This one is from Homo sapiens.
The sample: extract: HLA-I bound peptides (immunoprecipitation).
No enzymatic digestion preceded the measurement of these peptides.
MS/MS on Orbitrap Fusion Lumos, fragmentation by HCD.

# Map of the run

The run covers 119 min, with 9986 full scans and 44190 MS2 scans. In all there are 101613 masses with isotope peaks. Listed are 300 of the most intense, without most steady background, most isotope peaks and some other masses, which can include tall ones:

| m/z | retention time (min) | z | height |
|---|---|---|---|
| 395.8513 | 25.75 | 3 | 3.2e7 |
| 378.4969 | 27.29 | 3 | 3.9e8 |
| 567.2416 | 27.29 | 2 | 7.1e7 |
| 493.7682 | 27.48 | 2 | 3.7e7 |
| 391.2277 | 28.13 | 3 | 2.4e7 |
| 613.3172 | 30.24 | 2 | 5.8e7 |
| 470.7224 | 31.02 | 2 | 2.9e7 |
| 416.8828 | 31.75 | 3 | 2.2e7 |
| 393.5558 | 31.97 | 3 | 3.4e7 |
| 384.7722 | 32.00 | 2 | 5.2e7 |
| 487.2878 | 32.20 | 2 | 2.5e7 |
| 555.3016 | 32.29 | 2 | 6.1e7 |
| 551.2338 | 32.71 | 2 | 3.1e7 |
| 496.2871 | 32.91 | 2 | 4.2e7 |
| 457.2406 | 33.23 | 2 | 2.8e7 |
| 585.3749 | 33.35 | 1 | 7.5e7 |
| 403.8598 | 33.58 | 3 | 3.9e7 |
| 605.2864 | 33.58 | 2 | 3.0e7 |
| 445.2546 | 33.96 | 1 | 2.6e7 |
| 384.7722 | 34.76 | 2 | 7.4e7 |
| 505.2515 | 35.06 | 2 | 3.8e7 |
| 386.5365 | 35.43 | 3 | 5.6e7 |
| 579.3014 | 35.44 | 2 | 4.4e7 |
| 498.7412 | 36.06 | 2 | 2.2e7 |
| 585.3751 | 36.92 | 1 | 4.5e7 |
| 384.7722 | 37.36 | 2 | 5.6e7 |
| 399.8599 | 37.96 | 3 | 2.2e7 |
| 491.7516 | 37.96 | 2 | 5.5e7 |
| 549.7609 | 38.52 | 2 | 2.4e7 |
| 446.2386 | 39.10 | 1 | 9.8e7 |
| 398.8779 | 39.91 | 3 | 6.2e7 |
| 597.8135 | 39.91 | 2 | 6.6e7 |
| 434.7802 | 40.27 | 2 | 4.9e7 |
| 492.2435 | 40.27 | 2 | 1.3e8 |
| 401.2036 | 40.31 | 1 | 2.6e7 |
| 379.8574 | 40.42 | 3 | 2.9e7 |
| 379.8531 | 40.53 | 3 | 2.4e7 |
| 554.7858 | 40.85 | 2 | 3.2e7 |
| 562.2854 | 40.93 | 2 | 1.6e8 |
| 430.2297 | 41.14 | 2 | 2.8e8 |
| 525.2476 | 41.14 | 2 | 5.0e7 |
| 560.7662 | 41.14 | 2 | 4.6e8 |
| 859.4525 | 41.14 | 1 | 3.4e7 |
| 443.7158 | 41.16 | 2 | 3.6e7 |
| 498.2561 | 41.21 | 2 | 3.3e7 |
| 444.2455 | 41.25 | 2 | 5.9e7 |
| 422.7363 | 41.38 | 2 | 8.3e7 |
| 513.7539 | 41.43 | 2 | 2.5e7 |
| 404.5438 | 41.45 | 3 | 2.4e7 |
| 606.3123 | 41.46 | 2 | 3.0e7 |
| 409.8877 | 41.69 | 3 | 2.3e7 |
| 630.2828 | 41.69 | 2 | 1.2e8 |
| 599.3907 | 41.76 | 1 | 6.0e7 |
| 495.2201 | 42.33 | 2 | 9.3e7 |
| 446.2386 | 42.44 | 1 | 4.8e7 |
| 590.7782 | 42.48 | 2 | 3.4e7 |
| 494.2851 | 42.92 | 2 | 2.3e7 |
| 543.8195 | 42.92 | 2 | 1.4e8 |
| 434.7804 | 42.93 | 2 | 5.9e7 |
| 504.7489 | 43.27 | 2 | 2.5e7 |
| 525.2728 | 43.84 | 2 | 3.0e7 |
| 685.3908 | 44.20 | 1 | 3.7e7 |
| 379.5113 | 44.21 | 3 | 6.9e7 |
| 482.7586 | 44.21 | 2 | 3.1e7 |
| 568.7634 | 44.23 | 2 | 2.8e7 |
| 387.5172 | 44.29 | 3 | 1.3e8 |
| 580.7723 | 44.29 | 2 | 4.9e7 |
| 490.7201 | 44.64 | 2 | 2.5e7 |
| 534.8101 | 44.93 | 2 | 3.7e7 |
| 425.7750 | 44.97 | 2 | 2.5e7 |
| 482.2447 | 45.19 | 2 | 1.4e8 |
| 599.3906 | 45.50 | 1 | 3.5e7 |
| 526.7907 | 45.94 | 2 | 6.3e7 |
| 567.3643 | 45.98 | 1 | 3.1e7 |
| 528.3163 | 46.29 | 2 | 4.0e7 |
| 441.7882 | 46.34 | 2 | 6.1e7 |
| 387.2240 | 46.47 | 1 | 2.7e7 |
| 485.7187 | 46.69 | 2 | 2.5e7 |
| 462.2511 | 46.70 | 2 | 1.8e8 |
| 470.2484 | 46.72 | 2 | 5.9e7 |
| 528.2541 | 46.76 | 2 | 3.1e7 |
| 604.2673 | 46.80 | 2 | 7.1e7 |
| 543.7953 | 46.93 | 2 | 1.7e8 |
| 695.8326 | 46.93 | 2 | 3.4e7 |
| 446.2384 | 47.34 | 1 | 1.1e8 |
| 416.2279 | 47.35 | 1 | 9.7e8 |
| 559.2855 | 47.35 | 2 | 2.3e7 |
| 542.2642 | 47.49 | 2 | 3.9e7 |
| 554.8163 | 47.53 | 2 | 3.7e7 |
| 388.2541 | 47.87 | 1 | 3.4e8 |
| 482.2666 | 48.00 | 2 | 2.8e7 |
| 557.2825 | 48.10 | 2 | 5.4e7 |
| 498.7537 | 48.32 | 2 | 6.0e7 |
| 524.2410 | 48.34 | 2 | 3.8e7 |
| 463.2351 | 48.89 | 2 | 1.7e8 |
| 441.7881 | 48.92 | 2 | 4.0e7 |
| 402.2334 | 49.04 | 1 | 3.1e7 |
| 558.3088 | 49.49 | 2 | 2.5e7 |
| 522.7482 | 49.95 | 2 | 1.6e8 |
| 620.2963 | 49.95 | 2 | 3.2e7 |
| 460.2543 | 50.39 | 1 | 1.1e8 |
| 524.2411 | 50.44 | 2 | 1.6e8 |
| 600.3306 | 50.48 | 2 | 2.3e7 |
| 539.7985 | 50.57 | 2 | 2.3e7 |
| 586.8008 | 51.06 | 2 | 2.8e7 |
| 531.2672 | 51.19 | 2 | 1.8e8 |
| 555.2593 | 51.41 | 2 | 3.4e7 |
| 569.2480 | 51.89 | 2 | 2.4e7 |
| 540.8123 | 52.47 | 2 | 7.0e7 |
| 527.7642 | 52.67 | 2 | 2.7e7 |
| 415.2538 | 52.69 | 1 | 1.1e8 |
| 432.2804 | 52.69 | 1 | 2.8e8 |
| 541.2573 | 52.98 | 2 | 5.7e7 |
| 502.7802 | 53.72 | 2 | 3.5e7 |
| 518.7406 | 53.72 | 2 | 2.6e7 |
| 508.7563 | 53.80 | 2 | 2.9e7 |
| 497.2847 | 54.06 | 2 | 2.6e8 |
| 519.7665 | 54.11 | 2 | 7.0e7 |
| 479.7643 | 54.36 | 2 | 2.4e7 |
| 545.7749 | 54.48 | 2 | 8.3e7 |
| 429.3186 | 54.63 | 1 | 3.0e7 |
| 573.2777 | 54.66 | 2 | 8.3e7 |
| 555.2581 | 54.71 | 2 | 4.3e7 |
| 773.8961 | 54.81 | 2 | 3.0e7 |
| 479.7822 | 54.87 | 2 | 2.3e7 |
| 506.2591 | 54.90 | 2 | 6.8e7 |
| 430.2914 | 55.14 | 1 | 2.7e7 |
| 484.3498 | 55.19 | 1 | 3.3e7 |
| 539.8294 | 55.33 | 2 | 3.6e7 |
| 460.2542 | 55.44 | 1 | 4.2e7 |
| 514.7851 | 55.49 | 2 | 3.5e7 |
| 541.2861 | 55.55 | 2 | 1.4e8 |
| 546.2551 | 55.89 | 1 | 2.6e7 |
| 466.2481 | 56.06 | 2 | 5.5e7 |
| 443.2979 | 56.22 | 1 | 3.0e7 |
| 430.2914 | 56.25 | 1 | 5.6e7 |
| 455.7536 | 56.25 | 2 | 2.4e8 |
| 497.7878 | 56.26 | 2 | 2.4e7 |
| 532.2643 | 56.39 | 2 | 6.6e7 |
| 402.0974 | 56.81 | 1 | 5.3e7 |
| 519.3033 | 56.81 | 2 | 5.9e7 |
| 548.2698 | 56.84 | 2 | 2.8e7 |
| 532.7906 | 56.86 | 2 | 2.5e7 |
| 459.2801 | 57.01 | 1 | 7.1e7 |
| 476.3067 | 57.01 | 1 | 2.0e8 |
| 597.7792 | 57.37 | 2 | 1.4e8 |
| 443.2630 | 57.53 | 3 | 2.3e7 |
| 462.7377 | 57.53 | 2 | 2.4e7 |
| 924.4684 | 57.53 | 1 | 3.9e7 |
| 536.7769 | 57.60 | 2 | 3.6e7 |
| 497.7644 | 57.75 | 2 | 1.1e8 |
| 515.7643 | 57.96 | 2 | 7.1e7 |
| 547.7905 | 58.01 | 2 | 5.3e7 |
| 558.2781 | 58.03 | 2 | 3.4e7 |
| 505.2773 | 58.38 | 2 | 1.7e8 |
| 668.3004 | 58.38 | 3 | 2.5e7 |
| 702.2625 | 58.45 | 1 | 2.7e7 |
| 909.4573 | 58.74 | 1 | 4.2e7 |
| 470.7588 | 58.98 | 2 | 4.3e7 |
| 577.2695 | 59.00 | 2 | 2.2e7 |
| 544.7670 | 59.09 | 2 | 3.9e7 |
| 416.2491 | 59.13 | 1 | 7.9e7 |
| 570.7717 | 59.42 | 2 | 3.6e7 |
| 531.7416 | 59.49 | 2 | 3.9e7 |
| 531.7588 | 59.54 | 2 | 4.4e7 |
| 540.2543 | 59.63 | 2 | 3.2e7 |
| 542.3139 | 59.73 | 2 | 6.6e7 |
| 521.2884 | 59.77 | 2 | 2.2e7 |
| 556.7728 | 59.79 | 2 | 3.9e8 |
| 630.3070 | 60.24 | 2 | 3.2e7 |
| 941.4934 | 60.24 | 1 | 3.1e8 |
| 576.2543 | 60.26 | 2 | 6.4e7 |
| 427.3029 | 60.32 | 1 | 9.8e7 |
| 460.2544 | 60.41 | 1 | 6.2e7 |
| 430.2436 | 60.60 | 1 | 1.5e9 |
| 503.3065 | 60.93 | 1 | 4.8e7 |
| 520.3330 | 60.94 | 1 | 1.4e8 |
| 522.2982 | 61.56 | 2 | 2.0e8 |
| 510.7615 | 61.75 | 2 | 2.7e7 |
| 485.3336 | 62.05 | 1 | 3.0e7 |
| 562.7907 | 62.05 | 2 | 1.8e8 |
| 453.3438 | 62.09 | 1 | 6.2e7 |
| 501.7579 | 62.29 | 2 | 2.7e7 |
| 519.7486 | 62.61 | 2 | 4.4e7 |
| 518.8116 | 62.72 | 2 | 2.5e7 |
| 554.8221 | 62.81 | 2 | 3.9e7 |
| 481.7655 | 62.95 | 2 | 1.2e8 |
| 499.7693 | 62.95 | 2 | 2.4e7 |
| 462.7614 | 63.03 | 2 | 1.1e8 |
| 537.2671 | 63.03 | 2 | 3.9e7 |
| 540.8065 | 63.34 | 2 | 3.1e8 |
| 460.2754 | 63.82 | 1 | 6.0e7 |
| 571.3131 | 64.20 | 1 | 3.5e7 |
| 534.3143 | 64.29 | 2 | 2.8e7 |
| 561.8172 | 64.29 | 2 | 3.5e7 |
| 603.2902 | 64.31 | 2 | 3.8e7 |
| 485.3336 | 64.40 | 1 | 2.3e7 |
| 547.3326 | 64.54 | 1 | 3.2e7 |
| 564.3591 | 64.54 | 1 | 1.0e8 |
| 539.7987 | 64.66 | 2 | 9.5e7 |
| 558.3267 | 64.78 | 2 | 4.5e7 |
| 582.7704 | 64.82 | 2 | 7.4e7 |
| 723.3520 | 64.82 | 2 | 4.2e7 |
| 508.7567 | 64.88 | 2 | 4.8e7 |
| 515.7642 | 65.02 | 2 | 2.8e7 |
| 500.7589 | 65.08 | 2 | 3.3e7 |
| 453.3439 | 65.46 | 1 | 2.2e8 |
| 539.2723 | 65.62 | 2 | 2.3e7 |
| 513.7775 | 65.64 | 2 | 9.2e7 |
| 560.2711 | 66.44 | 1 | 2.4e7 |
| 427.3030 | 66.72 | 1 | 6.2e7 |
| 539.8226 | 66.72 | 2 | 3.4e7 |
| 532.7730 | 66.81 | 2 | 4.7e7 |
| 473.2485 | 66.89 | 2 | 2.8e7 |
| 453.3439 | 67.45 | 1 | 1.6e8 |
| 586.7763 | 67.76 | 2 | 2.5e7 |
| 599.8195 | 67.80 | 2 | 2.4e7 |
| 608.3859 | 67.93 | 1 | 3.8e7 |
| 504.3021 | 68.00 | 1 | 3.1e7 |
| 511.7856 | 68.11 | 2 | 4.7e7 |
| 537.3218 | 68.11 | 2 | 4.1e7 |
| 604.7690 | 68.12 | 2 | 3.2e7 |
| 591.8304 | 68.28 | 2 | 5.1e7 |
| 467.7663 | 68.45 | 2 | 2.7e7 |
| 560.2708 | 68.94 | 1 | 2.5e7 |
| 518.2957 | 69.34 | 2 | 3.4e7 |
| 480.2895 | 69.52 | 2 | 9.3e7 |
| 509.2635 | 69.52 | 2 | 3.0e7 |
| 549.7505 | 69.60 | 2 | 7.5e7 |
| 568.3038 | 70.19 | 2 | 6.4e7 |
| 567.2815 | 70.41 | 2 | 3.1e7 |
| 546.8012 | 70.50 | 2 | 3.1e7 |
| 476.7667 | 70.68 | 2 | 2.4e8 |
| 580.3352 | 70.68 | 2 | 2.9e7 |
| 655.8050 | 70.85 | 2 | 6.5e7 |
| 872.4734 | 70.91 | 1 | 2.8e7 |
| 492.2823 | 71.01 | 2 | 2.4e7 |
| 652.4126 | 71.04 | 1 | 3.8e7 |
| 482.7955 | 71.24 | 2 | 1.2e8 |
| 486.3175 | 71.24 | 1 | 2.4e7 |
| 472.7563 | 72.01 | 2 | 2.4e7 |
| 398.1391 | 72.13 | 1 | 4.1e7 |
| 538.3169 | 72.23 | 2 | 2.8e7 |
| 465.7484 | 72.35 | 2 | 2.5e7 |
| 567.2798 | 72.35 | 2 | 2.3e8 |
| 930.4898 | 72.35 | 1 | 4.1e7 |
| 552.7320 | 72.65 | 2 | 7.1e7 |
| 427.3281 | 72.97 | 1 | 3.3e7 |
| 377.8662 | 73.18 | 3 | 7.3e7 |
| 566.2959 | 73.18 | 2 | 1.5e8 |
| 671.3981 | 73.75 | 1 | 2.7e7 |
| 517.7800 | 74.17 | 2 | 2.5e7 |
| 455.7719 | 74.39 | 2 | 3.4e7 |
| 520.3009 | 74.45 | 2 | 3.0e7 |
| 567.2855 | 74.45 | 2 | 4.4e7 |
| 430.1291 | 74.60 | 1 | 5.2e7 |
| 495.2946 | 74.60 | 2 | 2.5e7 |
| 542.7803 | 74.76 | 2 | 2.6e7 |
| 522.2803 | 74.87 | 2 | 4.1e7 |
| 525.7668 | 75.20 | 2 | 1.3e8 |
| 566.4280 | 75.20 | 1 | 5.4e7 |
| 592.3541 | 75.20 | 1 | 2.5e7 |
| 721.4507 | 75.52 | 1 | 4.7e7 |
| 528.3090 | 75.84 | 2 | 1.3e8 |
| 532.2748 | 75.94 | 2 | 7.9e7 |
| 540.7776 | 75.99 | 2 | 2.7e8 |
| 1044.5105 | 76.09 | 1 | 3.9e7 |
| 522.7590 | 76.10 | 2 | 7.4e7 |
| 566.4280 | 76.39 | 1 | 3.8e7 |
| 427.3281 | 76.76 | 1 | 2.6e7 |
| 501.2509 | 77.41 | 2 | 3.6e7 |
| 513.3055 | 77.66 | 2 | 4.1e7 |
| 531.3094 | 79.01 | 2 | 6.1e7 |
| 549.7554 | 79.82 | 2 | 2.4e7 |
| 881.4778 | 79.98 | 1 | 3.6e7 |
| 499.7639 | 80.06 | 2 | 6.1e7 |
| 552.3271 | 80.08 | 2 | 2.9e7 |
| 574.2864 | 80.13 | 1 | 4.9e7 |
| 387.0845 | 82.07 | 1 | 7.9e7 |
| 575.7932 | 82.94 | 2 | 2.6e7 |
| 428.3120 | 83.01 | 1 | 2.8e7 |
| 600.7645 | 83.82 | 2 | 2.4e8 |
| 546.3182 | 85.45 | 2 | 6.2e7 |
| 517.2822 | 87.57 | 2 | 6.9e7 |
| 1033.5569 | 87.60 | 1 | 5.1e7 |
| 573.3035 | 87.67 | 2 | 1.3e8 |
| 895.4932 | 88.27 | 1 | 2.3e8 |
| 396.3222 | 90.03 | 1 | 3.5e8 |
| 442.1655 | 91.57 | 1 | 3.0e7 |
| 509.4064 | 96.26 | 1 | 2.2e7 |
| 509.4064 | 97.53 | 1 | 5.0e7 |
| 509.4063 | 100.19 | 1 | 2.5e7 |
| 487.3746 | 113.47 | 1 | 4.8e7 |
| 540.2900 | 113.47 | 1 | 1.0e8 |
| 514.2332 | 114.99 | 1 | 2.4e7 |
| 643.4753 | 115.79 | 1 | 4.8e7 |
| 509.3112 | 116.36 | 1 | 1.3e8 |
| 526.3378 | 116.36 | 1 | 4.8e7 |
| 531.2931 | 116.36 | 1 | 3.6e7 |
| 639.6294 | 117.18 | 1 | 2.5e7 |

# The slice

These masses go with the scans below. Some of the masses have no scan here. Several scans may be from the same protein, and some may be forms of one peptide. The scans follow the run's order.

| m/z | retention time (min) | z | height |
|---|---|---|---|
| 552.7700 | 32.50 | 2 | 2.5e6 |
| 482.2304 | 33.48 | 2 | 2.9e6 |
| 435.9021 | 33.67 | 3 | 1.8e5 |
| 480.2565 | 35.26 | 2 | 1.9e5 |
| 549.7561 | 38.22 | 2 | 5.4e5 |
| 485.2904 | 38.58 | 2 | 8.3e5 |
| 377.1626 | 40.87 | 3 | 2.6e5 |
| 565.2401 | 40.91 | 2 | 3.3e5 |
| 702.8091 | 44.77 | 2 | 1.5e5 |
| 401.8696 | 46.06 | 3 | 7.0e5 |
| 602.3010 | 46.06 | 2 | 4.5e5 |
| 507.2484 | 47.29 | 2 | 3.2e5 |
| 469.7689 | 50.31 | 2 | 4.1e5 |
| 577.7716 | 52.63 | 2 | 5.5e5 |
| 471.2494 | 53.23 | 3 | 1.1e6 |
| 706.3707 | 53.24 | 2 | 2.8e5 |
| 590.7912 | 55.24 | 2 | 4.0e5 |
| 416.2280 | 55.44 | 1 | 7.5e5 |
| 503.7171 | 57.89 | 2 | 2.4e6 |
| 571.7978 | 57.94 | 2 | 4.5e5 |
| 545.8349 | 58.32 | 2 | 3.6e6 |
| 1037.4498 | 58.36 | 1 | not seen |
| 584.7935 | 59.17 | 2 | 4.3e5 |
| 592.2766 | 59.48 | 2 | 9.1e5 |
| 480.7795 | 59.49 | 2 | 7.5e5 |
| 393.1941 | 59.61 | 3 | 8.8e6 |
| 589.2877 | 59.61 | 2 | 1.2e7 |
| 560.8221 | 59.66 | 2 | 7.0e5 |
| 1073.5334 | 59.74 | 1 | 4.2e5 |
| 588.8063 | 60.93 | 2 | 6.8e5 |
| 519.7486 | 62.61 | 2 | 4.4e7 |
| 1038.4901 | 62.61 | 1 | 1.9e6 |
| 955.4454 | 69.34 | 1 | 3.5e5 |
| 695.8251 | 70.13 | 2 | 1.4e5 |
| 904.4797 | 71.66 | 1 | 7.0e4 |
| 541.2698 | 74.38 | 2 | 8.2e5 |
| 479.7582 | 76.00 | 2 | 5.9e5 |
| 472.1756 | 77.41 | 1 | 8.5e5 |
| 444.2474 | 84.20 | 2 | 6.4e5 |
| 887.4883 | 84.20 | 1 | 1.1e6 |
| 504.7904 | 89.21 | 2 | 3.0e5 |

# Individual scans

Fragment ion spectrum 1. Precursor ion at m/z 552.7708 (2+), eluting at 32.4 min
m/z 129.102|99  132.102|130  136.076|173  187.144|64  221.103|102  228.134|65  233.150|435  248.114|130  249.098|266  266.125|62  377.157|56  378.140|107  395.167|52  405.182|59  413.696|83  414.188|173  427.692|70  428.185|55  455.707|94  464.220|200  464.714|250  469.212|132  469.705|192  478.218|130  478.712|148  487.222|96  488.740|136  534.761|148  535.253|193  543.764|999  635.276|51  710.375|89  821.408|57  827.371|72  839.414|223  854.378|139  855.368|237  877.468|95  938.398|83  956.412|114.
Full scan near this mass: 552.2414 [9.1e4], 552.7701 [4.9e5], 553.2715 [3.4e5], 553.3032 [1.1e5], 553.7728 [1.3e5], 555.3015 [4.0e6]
First choice: QHEKEGYTI
Certainty: very strong, 99%
Explained peaks: [(132.10, "y1"), (136.08, "imm(Y)"), (233.15, "y2"), (248.11, "b2-H2O"), (249.10, "b2-NH3"), (266.13, "b2"), (377.16, "b3-H2O"), (378.14, "b3-NH3"), (395.17, "b3"), (427.69, "b7-H2O 2+"), (428.19, "b7-NH3 2+"), (478.22, "b8-H2O 2+"), (478.71, "b8-NH3 2+"), (487.22, "b8 2+"), (488.74, "y8 2+"), (543.76, "parent-H2O 2+"), (635.28, "b5-NH3"), (710.38, "y6"), (821.41, "y7-H2O"), (839.41, "y7"), (854.38, "b7-H2O"), (855.37, "b7-NH3"), (956.41, "b8-NH3")]

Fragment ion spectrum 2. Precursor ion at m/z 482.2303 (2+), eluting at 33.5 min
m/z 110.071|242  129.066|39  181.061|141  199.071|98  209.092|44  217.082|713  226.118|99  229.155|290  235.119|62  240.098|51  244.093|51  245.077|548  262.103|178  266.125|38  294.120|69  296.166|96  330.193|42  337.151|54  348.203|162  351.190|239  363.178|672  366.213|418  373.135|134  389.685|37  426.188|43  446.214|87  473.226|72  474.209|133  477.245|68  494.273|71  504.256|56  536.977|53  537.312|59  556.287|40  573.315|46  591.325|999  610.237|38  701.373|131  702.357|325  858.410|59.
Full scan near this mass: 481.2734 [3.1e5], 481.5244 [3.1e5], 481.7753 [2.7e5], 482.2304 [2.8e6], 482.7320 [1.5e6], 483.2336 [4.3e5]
First choice: DEQPQHPL
Certainty: very strong, 99%
Explained peaks: [(110.07, "imm(H)"), (217.08, "a2"), (226.12, "int(QP)"), (229.16, "y2"), (235.12, "int(HP)"), (245.08, "b2"), (266.13, "int(QH)"), (296.17, "y5 2+"), (348.20, "y3-H2O"), (363.18, "int(PQH)"), (366.21, "y3"), (373.14, "b3"), (473.23, "parent-H2O 2+"), (477.25, "y4-NH3"), (494.27, "y4"), (591.33, "y5"), (702.36, "y6-NH3")]

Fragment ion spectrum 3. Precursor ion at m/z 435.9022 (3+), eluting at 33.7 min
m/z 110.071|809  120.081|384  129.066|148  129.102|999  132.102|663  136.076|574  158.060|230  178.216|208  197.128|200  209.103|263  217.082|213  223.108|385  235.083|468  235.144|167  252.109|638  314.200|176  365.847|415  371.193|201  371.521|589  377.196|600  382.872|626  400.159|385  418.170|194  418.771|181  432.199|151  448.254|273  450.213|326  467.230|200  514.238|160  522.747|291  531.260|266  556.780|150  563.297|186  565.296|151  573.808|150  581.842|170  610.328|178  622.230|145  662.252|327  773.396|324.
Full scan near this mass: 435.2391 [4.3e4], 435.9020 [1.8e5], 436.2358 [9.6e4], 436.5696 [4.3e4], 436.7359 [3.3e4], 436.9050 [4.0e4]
First choice: NHSLSHKEQLL
Certainty: strong, 90%
Explained peaks: [(110.07, "imm(H)"), (132.10, "y1"), (235.08, "b2-NH3"), (252.11, "b2"), (371.19, "int(EQL)"), (467.23, "b8 2+"), (522.75, "b9-NH3 2+"), (531.26, "b9 2+")]

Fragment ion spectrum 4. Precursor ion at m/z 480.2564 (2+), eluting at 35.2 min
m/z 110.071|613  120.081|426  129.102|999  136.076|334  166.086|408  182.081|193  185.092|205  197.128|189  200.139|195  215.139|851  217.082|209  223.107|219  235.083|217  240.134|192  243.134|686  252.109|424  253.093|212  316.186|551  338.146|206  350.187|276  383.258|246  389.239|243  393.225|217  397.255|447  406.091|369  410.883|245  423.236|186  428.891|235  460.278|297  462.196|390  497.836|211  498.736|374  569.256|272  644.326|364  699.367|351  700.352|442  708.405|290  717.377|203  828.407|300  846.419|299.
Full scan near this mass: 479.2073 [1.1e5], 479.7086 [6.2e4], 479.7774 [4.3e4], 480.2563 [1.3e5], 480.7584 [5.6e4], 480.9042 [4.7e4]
First choice: LEQEAKEL
Certainty: very strong, 99%
Explained peaks: [(215.14, "a2"), (243.13, "b2"), (350.19, "b6 2+"), (389.24, "y3"), (460.28, "y4"), (699.37, "b6"), (700.35, "y6-NH3"), (717.38, "y6"), (828.41, "b7"), (846.42, "y7")]

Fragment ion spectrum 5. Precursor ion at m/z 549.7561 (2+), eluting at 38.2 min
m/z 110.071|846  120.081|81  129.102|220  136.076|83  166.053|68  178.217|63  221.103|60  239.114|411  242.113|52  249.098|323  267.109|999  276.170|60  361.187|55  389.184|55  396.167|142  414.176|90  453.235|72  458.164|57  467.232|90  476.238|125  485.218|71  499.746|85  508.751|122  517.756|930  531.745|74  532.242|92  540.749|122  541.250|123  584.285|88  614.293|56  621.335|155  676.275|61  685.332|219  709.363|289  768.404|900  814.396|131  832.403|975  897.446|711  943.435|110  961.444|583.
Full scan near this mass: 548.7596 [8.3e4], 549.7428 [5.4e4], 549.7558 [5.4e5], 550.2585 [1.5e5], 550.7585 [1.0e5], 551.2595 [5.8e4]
First choice: HEFTVYRM(+15.99)
Certainty: very strong, 99%
Explained peaks: [(110.07, "imm(H)"), (120.08, "imm(F)"), (136.08, "imm(Y)"), (166.05, "y1"), (239.11, "a2"), (249.10, "b2-H2O"), (267.11, "b2"), (389.18, "b6 2+"), (396.17, "b3-H2O"), (414.18, "b3"), (467.23, "b7 2+"), (485.22, "y3"), (517.76, "parent-CH4SO 2+"), (540.75, "parent-H2O 2+"), (541.25, "parent-H2O 2+ isotope"), (584.29, "y4"), (614.29, "b5"), (621.34, "y5-CH4SO"), (685.33, "y5"), (768.40, "y6-CH4SO"), (814.40, "y6-H2O"), (832.40, "y6"), (897.45, "y7-CH4SO"), (943.44, "y7-H2O"), (961.44, "y7")]

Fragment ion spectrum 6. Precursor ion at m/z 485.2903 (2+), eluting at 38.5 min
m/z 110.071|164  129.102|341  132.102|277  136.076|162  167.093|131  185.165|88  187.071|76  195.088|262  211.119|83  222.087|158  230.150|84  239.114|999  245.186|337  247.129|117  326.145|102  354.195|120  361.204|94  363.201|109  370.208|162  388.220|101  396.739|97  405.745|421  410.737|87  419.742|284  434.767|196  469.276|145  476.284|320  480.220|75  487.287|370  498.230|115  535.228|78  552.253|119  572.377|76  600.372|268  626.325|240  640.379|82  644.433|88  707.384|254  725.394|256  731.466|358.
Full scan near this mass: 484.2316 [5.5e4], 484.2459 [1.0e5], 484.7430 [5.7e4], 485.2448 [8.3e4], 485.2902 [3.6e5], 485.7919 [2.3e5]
First choice: THSATKVLI
Certainty: very strong, 99%
Explained peaks: [(110.07, "imm(H)"), (132.10, "y1"), (211.12, "a2"), (230.15, "int(TK)"), (239.11, "b2"), (245.19, "y2"), (326.15, "b3"), (354.20, "b7-H2O 2+"), (363.20, "b7 2+"), (388.22, "int(SATK)"), (410.74, "b8-H2O 2+"), (419.74, "b8 2+"), (434.77, "y8 2+"), (476.28, "parent-H2O 2+"), (480.22, "b5-H2O"), (498.23, "b5"), (626.33, "b6"), (644.43, "y6"), (707.38, "b7-H2O"), (725.39, "b7"), (731.47, "y7")]

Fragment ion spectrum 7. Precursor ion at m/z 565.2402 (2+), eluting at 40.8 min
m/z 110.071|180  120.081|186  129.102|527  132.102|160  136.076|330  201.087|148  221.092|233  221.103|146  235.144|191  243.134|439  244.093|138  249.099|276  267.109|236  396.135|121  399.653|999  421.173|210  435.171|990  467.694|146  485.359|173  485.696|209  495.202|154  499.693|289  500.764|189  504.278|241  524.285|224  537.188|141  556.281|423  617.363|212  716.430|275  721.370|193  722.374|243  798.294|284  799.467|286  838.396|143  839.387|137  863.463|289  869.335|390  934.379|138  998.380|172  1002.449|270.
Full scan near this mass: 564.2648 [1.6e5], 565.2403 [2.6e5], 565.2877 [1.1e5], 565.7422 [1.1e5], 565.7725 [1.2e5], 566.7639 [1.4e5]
First choice: M(+15.99)HDHFNAEI
Certainty: very strong, 98%
Explained peaks: [(110.07, "imm(H)"), (120.08, "imm(F)"), (132.10, "y1"), (221.10, "b2-CH4SO"), (243.13, "y2-H2O"), (399.65, "b6 2+"), (435.17, "b7 2+"), (499.69, "b8 2+"), (537.19, "b4"), (798.29, "b6"), (869.34, "b7"), (934.38, "b8-CH4SO"), (998.38, "b8")]

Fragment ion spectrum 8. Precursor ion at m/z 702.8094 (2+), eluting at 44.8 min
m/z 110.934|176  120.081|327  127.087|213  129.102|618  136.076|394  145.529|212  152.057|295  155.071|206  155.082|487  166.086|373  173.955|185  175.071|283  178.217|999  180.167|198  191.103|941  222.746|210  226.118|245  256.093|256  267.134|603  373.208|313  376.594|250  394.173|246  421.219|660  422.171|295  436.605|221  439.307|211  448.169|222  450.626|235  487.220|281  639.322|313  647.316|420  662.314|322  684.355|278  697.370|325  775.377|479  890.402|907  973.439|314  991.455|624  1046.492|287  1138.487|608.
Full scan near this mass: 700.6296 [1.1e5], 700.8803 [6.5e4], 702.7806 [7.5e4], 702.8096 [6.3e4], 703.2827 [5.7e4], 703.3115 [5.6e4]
First choice: RYTPEQDTM(+15.99)TF
Certainty: very strong, 99%
Explained peaks: [(120.08, "imm(F)"), (136.08, "imm(Y)"), (166.09, "y1"), (267.13, "y2"), (421.22, "b3"), (487.22, "b8-H2O 2+"), (647.32, "b5"), (775.38, "b6"), (890.40, "b7"), (973.44, "b8-H2O"), (991.46, "b8"), (1138.49, "b9")]

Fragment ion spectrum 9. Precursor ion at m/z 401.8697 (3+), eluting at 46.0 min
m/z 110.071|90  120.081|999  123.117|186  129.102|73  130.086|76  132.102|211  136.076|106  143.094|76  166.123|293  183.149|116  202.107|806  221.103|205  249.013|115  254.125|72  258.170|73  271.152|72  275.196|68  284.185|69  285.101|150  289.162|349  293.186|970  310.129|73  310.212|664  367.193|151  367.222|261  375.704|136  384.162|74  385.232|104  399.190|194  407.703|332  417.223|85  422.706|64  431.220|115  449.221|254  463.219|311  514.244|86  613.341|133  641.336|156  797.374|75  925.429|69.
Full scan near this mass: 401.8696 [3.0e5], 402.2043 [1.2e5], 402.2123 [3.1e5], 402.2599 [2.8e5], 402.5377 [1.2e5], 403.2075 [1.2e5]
First choice: M(+15.99)HLDRQQFL
Certainty: very strong, 99%
Explained peaks: [(110.07, "imm(H)"), (120.08, "imm(F)"), (132.10, "y1"), (221.10, "b2-CH4SO"), (285.10, "b2"), (399.19, "b6 2+"), (463.22, "b7 2+"), (797.37, "b6"), (925.43, "b7")]

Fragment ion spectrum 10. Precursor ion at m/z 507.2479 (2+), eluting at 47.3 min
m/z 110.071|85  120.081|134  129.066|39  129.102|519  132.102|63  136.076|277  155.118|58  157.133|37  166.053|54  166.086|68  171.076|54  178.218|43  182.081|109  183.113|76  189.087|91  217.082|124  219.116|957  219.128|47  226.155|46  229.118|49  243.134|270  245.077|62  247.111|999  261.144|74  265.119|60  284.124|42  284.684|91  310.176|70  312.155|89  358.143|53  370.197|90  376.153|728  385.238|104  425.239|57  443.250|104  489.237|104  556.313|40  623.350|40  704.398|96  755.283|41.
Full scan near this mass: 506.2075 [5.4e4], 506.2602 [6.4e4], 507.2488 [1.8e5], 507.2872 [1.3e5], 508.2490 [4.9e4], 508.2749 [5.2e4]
First choice: none found

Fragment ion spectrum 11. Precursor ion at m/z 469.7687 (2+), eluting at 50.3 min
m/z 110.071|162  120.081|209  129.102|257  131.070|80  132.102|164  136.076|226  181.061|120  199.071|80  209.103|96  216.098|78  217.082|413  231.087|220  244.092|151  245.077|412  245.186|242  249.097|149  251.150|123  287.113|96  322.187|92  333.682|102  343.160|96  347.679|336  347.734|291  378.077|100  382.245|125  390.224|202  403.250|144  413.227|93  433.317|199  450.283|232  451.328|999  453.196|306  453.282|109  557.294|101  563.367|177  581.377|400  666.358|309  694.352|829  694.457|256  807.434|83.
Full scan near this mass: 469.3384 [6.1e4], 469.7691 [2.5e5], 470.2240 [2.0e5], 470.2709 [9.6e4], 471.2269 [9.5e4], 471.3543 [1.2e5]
First choice: DEIKAHLL
Certainty: very strong, 99%
Explained peaks: [(110.07, "imm(H)"), (132.10, "y1"), (209.10, "int(AH)"), (217.08, "a2"), (245.08, "b2"), (245.19, "y2"), (251.15, "int(HL)"), (322.19, "int(AHL)"), (347.68, "b6 2+"), (347.73, "y6 2+"), (382.25, "y3"), (403.25, "y7-H2O 2+"), (450.28, "int(IKAH)"), (453.28, "y4"), (557.29, "b5"), (581.38, "y5"), (666.36, "a6"), (694.35, "b6"), (694.46, "y6"), (807.43, "b7")]

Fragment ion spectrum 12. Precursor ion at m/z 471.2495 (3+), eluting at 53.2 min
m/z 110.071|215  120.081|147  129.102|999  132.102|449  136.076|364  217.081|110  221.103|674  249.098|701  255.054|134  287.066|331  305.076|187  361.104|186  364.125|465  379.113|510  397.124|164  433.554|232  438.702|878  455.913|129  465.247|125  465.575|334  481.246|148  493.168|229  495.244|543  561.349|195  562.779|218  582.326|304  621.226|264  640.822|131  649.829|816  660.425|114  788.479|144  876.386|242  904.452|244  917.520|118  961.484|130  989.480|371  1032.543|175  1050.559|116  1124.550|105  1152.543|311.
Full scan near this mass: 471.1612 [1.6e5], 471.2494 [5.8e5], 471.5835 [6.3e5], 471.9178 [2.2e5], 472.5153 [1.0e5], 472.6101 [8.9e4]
First choice: (-17.03)-QHDEQVRLYKL
Certainty: very strong, 99%
Explained peaks: [(110.07, "imm(H)"), (132.10, "y1"), (136.08, "imm(Y)"), (221.10, "a2"), (249.10, "b2"), (364.13, "b3"), (438.70, "b7 2+"), (465.25, "parent-H2O 3+"), (465.58, "parent-NH3 3+"), (493.17, "b4"), (495.24, "b8 2+"), (561.35, "int(RLYK)"), (582.33, "y9 2+"), (621.23, "b5"), (640.82, "b10 2+"), (961.48, "a8"), (989.48, "b8"), (1124.55, "a9"), (1152.54, "b9")]

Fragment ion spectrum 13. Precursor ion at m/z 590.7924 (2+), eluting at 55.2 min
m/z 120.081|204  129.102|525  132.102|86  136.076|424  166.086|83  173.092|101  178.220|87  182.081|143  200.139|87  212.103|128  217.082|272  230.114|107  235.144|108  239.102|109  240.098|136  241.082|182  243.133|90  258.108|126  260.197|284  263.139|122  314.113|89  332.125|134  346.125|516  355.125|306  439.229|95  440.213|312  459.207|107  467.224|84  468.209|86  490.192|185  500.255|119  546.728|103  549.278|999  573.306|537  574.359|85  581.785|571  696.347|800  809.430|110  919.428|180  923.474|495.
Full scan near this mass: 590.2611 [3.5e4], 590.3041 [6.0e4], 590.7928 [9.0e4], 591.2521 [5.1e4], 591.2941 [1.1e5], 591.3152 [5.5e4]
First choice: QENIFPNRY
Certainty: very strong, 99%
Explained peaks: [(120.08, "imm(F)"), (136.08, "imm(Y)"), (182.08, "y1"), (212.10, "int(PN)"), (230.11, "a2"), (240.10, "b2-H2O"), (241.08, "b2-NH3"), (258.11, "b2"), (355.13, "b3-NH3"), (467.22, "b4-H2O"), (468.21, "b4-NH3"), (500.26, "b8 2+"), (549.28, "y4"), (581.79, "parent-H2O 2+"), (696.35, "y5"), (809.43, "y6"), (923.47, "y7")]

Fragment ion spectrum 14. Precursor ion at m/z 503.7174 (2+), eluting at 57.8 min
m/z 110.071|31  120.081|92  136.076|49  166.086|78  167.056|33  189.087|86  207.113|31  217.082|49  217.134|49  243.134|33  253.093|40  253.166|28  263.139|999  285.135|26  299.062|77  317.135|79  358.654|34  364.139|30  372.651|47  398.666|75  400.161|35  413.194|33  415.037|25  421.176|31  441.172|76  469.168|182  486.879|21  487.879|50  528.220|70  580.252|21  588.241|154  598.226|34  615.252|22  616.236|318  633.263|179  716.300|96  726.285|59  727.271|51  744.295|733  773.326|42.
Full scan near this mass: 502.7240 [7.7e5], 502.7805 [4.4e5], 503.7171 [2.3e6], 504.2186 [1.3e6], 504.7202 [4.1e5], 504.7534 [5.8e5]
First choice: SEDHFQPF
Certainty: very strong, 99%
Explained peaks: [(110.07, "imm(H)"), (120.08, "imm(F)"), (166.09, "y1"), (189.09, "a2"), (217.08, "b2"), (253.09, "int(DH)"), (263.14, "y2"), (285.14, "int(HF)"), (364.14, "b6-NH3 2+"), (372.65, "b6 2+"), (400.16, "int(DHF)"), (413.19, "int(HFQ)"), (421.18, "b7 2+"), (441.17, "a4"), (469.17, "b4"), (528.22, "int(DHFQ)"), (588.24, "a5"), (598.23, "b5-H2O"), (616.24, "b5"), (716.30, "a6"), (726.29, "b6-H2O"), (727.27, "b6-NH3"), (744.30, "b6"), (773.33, "y6-NH3")]

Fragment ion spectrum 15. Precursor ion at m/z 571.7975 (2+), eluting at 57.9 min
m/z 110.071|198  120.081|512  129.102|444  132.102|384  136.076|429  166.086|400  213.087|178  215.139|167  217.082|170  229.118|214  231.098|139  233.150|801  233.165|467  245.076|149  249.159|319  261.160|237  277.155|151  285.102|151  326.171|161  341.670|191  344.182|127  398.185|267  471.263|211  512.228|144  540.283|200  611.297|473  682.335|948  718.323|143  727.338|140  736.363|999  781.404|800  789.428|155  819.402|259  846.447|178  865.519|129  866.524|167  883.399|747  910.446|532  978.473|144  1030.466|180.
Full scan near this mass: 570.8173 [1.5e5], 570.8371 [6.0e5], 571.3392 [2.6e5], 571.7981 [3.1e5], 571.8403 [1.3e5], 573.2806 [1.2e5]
First choice: M(+15.99)HINVAVETL
Certainty: very strong, 99%
Explained peaks: [(110.07, "imm(H)"), (132.10, "y1"), (213.09, "int(ET-H2O)"), (215.14, "y2-H2O"), (229.12, "int(VE)"), (231.10, "int(ET)"), (233.15, "y2"), (285.10, "b2"), (341.67, "b6 2+"), (344.18, "y3-H2O"), (398.19, "b3"), (512.23, "b4"), (611.30, "b5"), (682.34, "b6"), (781.40, "b7"), (846.45, "b8-CH4SO"), (910.45, "b8")]

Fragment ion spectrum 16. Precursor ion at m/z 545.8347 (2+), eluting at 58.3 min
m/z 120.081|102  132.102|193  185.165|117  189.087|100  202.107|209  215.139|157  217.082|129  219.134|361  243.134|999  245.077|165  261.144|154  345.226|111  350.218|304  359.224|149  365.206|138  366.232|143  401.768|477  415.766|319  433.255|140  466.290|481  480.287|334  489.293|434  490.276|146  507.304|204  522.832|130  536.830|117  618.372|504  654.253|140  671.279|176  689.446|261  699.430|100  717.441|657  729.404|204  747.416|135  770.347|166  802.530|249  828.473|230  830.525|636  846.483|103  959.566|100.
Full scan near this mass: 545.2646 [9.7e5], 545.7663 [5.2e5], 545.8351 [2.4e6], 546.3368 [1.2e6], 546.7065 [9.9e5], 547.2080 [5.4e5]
First choice: RYLGKVLEL
Certainty: very strong, 99%
Explained peaks: [(132.10, "y1"), (243.13, "y2-H2O"), (261.14, "y2"), (350.22, "b6-H2O 2+"), (359.22, "b6 2+"), (415.77, "b7 2+"), (433.26, "b3"), (480.29, "b8 2+"), (490.28, "b4"), (536.83, "parent-H2O 2+"), (618.37, "b5"), (689.45, "a6"), (699.43, "b6-H2O"), (717.44, "b6"), (802.53, "a7"), (830.53, "b7"), (959.57, "b8")]

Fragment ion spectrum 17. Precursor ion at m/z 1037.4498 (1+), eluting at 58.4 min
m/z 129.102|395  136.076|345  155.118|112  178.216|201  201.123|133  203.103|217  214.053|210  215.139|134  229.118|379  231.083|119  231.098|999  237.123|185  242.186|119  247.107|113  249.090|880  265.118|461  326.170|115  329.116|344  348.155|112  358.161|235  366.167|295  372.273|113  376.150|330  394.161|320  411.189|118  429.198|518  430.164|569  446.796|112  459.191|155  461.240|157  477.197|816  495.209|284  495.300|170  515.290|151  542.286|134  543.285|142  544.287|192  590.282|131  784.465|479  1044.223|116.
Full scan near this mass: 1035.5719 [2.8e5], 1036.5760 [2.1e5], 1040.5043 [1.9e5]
First choice: TEYTITM(+15.99)Y
Certainty: very strong, 99%
Explained peaks: [(136.08, "imm(Y)"), (203.10, "a2"), (231.10, "b2"), (265.12, "y2-CH4SO"), (329.12, "y2"), (366.17, "a3"), (394.16, "b3"), (430.16, "y3"), (477.20, "b4-H2O"), (495.21, "b4"), (590.28, "b5-H2O")]

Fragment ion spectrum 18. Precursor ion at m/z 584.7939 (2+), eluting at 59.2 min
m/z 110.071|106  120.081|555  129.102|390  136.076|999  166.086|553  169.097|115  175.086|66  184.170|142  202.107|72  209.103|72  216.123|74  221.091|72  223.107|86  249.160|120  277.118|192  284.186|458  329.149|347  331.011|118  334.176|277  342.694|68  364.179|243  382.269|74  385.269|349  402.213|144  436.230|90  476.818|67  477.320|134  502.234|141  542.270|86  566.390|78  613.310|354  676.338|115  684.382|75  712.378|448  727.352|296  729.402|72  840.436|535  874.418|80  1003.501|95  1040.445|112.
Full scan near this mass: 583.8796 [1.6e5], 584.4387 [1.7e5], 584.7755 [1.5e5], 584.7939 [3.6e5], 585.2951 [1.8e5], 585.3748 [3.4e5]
First choice: LYQHAVQYF
Certainty: very strong, 99%
Explained peaks: [(110.07, "imm(H)"), (120.08, "imm(F)"), (136.08, "imm(Y)"), (166.09, "y1"), (209.10, "int(HA)"), (249.16, "a2"), (329.15, "y2"), (436.23, "int(QHAV)"), (542.27, "b4"), (613.31, "b5"), (684.38, "a6"), (712.38, "b6"), (840.44, "b7"), (1003.50, "b8")]

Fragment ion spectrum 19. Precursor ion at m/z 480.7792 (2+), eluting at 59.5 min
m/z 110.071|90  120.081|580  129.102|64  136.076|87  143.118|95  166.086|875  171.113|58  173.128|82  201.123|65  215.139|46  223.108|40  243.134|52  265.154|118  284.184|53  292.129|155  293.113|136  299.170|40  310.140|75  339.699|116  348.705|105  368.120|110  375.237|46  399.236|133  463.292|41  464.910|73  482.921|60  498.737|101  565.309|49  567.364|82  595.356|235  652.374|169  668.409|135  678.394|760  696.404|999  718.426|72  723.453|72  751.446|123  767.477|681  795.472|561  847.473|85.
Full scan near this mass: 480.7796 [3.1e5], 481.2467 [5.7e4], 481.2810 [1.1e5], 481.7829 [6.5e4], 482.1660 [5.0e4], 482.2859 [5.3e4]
First choice: IERPVTVF
Certainty: very strong, 99%
Explained peaks: [(120.08, "imm(F)"), (166.09, "y1"), (173.13, "int(VT-CO)"), (201.12, "int(VT)"), (215.14, "a2"), (243.13, "b2"), (265.15, "y2"), (339.70, "b6-H2O 2+"), (348.71, "b6 2+"), (399.24, "b3"), (567.36, "a5"), (595.36, "b5"), (668.41, "a6"), (678.39, "b6-H2O"), (696.40, "b6"), (718.43, "y6"), (767.48, "a7"), (795.47, "b7"), (847.47, "y7")]

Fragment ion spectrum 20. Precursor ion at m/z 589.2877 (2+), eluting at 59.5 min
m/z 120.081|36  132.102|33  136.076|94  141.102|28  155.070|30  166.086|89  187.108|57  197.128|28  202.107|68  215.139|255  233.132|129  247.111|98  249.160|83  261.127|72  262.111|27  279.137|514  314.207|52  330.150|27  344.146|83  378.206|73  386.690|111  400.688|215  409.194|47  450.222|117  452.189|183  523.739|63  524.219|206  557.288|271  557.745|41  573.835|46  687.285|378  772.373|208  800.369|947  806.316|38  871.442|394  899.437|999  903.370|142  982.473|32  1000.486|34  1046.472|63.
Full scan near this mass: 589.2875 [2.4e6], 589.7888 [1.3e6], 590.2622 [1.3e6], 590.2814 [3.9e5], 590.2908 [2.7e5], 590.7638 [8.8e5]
First choice: RHDDYLVM(+15.99)L
Certainty: very strong, 99%
Explained peaks: [(132.10, "y1"), (136.08, "imm(Y)"), (215.14, "y2-CH4SO"), (247.11, "int(VM(+15.99))"), (261.13, "y2-H2O"), (279.14, "y2"), (314.21, "y3-CH4SO"), (344.15, "b5 2+"), (378.21, "y3"), (400.69, "b6 2+"), (409.19, "b3"), (450.22, "b7 2+"), (523.74, "b8 2+"), (524.22, "b4"), (557.29, "parent-CH4SO 2+"), (687.29, "b5"), (772.37, "a6"), (800.37, "b6"), (871.44, "a7"), (899.44, "b7"), (982.47, "b8-CH4SO"), (1046.47, "b8")]

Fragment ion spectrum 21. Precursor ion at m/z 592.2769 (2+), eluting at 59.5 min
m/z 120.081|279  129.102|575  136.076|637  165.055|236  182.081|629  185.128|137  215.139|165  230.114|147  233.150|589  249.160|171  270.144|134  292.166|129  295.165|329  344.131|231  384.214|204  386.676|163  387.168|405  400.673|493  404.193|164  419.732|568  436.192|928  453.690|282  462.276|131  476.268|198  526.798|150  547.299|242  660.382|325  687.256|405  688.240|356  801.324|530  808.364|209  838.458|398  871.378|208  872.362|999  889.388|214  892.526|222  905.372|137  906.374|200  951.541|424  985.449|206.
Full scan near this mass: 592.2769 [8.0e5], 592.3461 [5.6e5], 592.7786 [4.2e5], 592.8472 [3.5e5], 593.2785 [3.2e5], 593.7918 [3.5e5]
First choice: QEYM(+15.99)HLALY
Certainty: strong, 90%
Explained peaks: [(136.08, "imm(Y)"), (182.08, "y1"), (185.13, "int(LA)"), (230.11, "a2"), (295.17, "y2"), (344.13, "b5-H2O 2+"), (400.67, "b6-H2O 2+"), (436.19, "b7-H2O 2+"), (687.26, "b5-H2O"), (688.24, "b5-NH3"), (801.32, "b6-NH3"), (871.38, "b7-H2O"), (872.36, "b7-NH3"), (889.39, "b7"), (985.45, "b8-NH3")]

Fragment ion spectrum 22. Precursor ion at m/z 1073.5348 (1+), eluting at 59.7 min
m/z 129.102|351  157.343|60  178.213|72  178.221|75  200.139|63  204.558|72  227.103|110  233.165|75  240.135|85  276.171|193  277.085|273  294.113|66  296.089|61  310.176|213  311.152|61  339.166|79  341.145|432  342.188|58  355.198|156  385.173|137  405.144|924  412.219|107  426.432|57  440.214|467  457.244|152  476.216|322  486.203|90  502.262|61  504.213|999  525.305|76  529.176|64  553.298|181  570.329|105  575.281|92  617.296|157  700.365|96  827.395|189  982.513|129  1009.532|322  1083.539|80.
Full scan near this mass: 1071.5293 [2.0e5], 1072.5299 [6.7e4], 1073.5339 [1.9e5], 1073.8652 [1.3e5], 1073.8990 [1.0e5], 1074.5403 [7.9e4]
First choice: M(+15.99)EQVIFKY
Certainty: very strong, 99%
Explained peaks: [(276.17, "int(FK)"), (277.09, "b2"), (310.18, "y2"), (341.15, "b3-CH4SO"), (405.14, "b3"), (440.21, "b4-CH4SO"), (457.24, "y3"), (476.22, "a4"), (486.20, "b4-H2O"), (504.21, "b4"), (553.30, "y4-NH3"), (570.33, "y4"), (617.30, "b5"), (700.37, "b6-CH4SO"), (1009.53, "parent-CH4SO")]

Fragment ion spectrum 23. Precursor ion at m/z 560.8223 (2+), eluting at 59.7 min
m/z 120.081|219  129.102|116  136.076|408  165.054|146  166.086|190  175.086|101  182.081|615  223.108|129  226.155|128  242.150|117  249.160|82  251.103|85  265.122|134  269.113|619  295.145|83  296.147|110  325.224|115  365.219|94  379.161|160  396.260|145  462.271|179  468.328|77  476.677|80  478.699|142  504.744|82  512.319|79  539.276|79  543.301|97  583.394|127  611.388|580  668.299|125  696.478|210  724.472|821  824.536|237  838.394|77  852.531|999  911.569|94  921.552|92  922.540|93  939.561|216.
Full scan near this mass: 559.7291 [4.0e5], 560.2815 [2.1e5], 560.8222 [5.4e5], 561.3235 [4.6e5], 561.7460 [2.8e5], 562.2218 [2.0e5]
First choice: IERLVIQSY
Certainty: very strong, 99%
Explained peaks: [(136.08, "imm(Y)"), (182.08, "y1"), (242.15, "int(IQ)"), (251.10, "y2-H2O"), (269.11, "y2"), (379.16, "y3-H2O"), (512.32, "b4"), (583.39, "a5"), (611.39, "b5"), (696.48, "a6"), (724.47, "b6"), (824.54, "a7"), (852.53, "b7"), (911.57, "a8"), (921.55, "b8-H2O"), (922.54, "b8-NH3"), (939.56, "b8")]

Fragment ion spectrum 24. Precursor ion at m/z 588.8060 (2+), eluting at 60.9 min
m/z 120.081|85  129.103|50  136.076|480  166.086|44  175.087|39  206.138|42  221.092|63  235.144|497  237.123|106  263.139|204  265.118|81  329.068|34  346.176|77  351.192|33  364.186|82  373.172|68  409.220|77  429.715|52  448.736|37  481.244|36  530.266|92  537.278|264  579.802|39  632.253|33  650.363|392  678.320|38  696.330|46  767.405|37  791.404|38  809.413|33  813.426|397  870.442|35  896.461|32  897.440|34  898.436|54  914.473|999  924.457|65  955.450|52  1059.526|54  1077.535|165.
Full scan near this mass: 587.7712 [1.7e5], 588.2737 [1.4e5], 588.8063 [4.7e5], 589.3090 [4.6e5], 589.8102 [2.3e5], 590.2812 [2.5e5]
First choice: VYTYIQSRF
Certainty: very strong, 99%
Explained peaks: [(120.08, "imm(F)"), (136.08, "imm(Y)"), (166.09, "y1"), (235.14, "a2"), (237.12, "int(YT-CO)"), (263.14, "b2"), (265.12, "int(YT)"), (346.18, "b3-H2O"), (364.19, "b3"), (409.22, "y3"), (448.74, "y7-H2O 2+"), (530.27, "y8-H2O 2+"), (537.28, "y4"), (579.80, "parent-H2O 2+"), (650.36, "y5"), (813.43, "y6"), (896.46, "y7-H2O"), (897.44, "y7-NH3"), (914.47, "y7"), (1059.53, "y8-H2O"), (1077.54, "y8")]

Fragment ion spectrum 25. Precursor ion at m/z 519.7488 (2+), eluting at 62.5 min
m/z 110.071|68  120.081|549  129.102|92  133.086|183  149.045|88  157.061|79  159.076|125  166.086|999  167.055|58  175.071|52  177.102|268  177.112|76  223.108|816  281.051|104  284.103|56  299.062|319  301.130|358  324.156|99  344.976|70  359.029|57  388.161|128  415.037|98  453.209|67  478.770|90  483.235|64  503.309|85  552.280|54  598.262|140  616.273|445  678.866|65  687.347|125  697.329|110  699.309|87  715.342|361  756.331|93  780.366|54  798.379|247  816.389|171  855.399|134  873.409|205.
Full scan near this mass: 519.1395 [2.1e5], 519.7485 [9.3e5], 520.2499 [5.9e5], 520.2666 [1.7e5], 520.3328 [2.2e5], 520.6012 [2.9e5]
First choice: YHSLDVTGF
Certainty: very strong, 99%
Explained peaks: [(110.07, "imm(H)"), (120.08, "imm(F)"), (159.08, "int(TG)"), (166.09, "y1"), (223.11, "y2"), (301.13, "b2"), (324.16, "y3"), (388.16, "b3"), (453.21, "int(HSLD)"), (483.24, "b4-H2O"), (598.26, "b5-H2O"), (616.27, "b5"), (687.35, "a6"), (697.33, "b6-H2O"), (715.34, "b6"), (798.38, "b7-H2O"), (816.39, "b7"), (855.40, "b8-H2O"), (873.41, "b8")]

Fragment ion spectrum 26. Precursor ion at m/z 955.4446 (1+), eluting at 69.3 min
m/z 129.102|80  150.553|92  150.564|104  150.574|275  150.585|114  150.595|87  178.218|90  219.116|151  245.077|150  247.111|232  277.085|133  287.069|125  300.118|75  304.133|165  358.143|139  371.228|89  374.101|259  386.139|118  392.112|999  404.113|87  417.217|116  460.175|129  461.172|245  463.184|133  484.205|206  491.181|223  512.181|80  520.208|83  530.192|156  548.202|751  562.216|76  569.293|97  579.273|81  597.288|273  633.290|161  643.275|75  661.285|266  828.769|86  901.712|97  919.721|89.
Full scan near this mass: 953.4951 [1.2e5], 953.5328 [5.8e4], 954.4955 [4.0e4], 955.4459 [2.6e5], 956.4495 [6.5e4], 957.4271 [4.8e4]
First choice: DEM(+15.99)VGIIY
Certainty: very strong, 99%
Explained peaks: [(245.08, "b2"), (304.13, "int(M(+15.99)VG)"), (392.11, "b3"), (417.22, "int(M(+15.99)VGI)"), (463.18, "a4"), (484.21, "b5-CH4SO"), (491.18, "b4"), (520.21, "a5"), (530.19, "b5-H2O"), (548.20, "b5"), (597.29, "b6-CH4SO"), (633.29, "a6"), (643.28, "b6-H2O"), (661.29, "b6")]

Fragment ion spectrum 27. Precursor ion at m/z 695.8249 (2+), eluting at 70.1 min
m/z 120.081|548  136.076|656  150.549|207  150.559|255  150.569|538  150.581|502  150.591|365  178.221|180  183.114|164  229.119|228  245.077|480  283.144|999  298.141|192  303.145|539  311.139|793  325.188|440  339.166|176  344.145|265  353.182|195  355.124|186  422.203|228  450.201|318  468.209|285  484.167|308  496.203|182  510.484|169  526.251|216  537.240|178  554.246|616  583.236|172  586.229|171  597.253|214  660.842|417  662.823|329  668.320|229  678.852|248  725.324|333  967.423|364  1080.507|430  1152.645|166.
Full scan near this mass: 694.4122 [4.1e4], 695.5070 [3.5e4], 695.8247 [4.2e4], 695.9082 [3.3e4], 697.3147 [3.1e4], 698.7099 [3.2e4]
First choice: FYLNQSTAYHF
Certainty: very strong, 99%
Explained peaks: [(120.08, "imm(F)"), (136.08, "imm(Y)"), (283.14, "a2"), (303.15, "y2"), (311.14, "b2"), (537.24, "y4"), (725.32, "y6"), (967.42, "y8"), (1080.51, "y9")]

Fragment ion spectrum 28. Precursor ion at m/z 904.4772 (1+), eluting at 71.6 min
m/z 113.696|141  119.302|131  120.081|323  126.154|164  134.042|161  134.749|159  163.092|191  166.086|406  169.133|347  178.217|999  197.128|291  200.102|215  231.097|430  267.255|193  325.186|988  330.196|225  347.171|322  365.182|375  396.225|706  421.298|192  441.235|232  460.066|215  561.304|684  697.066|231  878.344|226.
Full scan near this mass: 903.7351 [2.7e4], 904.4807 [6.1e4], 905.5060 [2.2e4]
First choice: TEIPVQAF
Certainty: very strong, 99%
Explained peaks: [(120.08, "imm(F)"), (166.09, "y1"), (231.10, "b2"), (325.19, "int(PVQ)"), (347.17, "y3-H2O"), (365.18, "y3"), (396.23, "int(PVQA)"), (441.24, "b4"), (561.30, "y5")]

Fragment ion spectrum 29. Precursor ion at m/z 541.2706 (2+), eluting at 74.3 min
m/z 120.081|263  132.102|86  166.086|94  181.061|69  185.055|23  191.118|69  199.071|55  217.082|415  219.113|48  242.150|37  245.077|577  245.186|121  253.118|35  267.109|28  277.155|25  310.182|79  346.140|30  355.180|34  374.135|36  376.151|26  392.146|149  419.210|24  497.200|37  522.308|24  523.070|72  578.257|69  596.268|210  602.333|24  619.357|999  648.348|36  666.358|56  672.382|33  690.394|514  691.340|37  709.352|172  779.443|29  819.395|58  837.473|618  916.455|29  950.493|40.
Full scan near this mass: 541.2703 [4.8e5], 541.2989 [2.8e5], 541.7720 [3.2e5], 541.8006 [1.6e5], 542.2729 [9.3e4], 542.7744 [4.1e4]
First choice: DEFAPRLSF
Certainty: very strong, 99%
Explained peaks: [(120.08, "imm(F)"), (166.09, "y1"), (191.12, "int(FA-CO)"), (217.08, "a2"), (219.11, "int(FA)"), (245.08, "b2"), (253.12, "y2"), (310.18, "y5 2+"), (374.14, "b3-H2O"), (392.15, "b3"), (522.31, "y4"), (602.33, "y5-NH3"), (619.36, "y5"), (672.38, "y6-H2O"), (690.39, "y6"), (916.46, "b8")]
Likely co-fragmented peptide: EHTEVLQLL, charge 2, m/z 541.30; its peaks: y1 132.10, y2 245.19, b2 267.11, b4 497.20, b5 596.27, b6 709.35, b8 950.49

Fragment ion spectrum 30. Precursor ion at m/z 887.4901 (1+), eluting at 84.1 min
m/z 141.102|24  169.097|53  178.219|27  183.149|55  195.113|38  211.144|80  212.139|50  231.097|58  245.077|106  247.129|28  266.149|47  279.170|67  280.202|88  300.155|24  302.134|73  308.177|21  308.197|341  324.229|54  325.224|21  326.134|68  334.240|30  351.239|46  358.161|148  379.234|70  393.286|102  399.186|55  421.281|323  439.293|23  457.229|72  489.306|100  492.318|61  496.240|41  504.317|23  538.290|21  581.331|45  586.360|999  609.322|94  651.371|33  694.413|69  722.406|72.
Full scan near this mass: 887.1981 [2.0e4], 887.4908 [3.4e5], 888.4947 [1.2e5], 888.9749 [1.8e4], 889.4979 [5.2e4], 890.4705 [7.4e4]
First choice: TEAPPIIF
Certainty: very strong, 99%
Explained peaks: [(141.10, "int(AP-CO)"), (169.10, "int(AP)"), (183.15, "int(PI-CO)"), (195.11, "int(PP)"), (211.14, "int(PI)"), (231.10, "b2"), (266.15, "int(APP)"), (279.17, "y2"), (302.13, "b3"), (308.20, "int(PPI)"), (324.23, "int(PII)"), (379.23, "int(APPI)"), (399.19, "b4"), (421.28, "int(PPII)"), (489.31, "y4"), (496.24, "b5"), (581.33, "a6"), (586.36, "y5"), (609.32, "b6"), (694.41, "a7"), (722.41, "b7")]

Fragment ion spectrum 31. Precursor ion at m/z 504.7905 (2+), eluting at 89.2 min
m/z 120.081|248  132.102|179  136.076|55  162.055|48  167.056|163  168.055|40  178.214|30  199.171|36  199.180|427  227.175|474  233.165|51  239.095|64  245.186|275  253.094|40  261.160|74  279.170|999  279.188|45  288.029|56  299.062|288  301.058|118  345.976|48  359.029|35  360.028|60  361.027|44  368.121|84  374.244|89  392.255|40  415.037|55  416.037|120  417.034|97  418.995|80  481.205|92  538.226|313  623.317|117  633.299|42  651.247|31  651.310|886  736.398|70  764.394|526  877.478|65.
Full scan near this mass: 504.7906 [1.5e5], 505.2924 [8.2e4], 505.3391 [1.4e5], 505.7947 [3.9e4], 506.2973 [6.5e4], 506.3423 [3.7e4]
First choice: DHDLGIILL
Certainty: very strong, 99%
Explained peaks: [(132.10, "y1"), (227.18, "y2-H2O"), (245.19, "y2"), (253.09, "b2"), (368.12, "b3"), (481.21, "b4"), (538.23, "b5"), (623.32, "a6"), (633.30, "b6-H2O"), (651.31, "b6"), (736.40, "a7"), (764.39, "b7"), (877.48, "b8")]

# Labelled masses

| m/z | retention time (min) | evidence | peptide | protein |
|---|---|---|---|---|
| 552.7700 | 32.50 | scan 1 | QHEKEGYTI | CLUH |
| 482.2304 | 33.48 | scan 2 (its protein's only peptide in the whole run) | DEQPQHPL | PEBP1 (rests on one peptide) |
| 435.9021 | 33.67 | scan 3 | NHSLSHKEQLL | PDE4DIP |
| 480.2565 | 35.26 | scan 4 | LEQEAKEL | NFKB2 |
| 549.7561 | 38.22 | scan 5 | HEFTVYRM(+15.99) | NCLN |
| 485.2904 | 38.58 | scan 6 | THSATKVLI | SPAG9 |
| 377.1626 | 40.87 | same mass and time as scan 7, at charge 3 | M(+15.99)HDHFNAEI | SNRNP200 |
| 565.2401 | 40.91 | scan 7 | M(+15.99)HDHFNAEI | SNRNP200 |
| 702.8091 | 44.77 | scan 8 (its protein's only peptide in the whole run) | RYTPEQDTM(+15.99)TF | RARB (or a close relative) (rests on one peptide) |
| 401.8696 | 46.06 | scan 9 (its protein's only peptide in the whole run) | M(+15.99)HLDRQQFL | SEC24D (rests on one peptide) |
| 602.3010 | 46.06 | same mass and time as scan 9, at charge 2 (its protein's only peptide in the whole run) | M(+15.99)HLDRQQFL | SEC24D (rests on one peptide) |
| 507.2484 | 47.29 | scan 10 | unknown | - |
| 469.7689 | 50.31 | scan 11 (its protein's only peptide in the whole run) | DEIKAHLL | SPTB (rests on one peptide) |
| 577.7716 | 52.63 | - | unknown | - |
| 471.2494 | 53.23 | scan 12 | (-17.03)-QHDEQVRLYKL | LMNB2 |
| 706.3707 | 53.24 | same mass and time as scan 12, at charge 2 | (-17.03)-QHDEQVRLYKL | LMNB2 |
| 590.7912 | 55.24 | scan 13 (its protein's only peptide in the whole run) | QENIFPNRY | MAML2 (rests on one peptide) |
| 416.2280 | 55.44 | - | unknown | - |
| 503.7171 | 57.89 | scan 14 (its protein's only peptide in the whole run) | SEDHFQPF | F2 of Bos taurus, a contaminant (rests on one peptide) |
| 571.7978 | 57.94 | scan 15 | M(+15.99)HINVAVETL | ERN1 |
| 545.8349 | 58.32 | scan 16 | RYLGKVLEL | CLUH |
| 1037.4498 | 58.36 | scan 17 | TEYTITM(+15.99)Y | ERN1 |
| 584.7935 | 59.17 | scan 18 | LYQHAVQYF | VPS4B |
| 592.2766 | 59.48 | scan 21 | QEYM(+15.99)HLALY | CLUH |
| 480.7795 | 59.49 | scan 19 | IERPVTVF | NFKB2 |
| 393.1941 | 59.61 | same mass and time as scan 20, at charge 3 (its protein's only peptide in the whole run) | RHDDYLVM(+15.99)L | RTRAF (rests on one peptide) |
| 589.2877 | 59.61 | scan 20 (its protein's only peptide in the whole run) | RHDDYLVM(+15.99)L | RTRAF (rests on one peptide) |
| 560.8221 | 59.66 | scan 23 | IERLVIQSY | IFT25 |
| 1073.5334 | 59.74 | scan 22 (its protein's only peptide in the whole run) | M(+15.99)EQVIFKY | ACTR3 (rests on one peptide) |
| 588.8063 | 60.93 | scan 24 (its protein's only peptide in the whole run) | VYTYIQSRF | DYRK4 (or a close relative) (rests on one peptide) |
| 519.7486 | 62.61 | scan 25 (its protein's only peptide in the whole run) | YHSLDVTGF | UGT2B4 (rests on one peptide) |
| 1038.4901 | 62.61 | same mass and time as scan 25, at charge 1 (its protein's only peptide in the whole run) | YHSLDVTGF | UGT2B4 (rests on one peptide) |
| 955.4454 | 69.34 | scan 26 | DEM(+15.99)VGIIY | SNRNP200 |
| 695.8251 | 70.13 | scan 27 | FYLNQSTAYHF | CLUH |
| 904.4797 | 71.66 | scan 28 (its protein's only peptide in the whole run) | TEIPVQAF | LGR5 (rests on one peptide) |
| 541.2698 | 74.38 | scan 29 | DEFAPRLSF | MMUT |
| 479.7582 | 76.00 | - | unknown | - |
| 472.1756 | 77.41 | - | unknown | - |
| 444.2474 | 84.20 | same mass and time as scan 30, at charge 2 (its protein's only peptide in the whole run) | TEAPPIIF | COX7A2L (rests on one peptide) |
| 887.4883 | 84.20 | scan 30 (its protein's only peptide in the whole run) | TEAPPIIF | COX7A2L (rests on one peptide) |
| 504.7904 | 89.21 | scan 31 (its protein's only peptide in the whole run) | DHDLGIILL | MCTP1 (rests on one peptide) |

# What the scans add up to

- Scans 1, 16, 21 and 27: 4 peptides of Clustered mitochondria protein homolog (CLUH, O75153). These scans cover residues 258-268, 787-795, 1063-1071 and 1167-1175 of its 1309 residues.
- Scans 4 and 19: 2 peptides of Nuclear factor NF-kappa-B p100 subunit (NFKB2, Q00653). These scans cover residues 174-181 and 299-306 of its 900 residues.
- Scans 7 and 26: 2 peptides of U5 small nuclear ribonucleoprotein 200 kDa helicase (SNRNP200, O75643). These scans cover residues 95-102 and 1732-1740 of its 2136 residues.
- Scans 15 and 17: 2 peptides of Serine/threonine-protein kinase/endoribonuclease IRE1 (ERN1, O75460). These scans cover residues 159-166 and 241-250 of its 977 residues.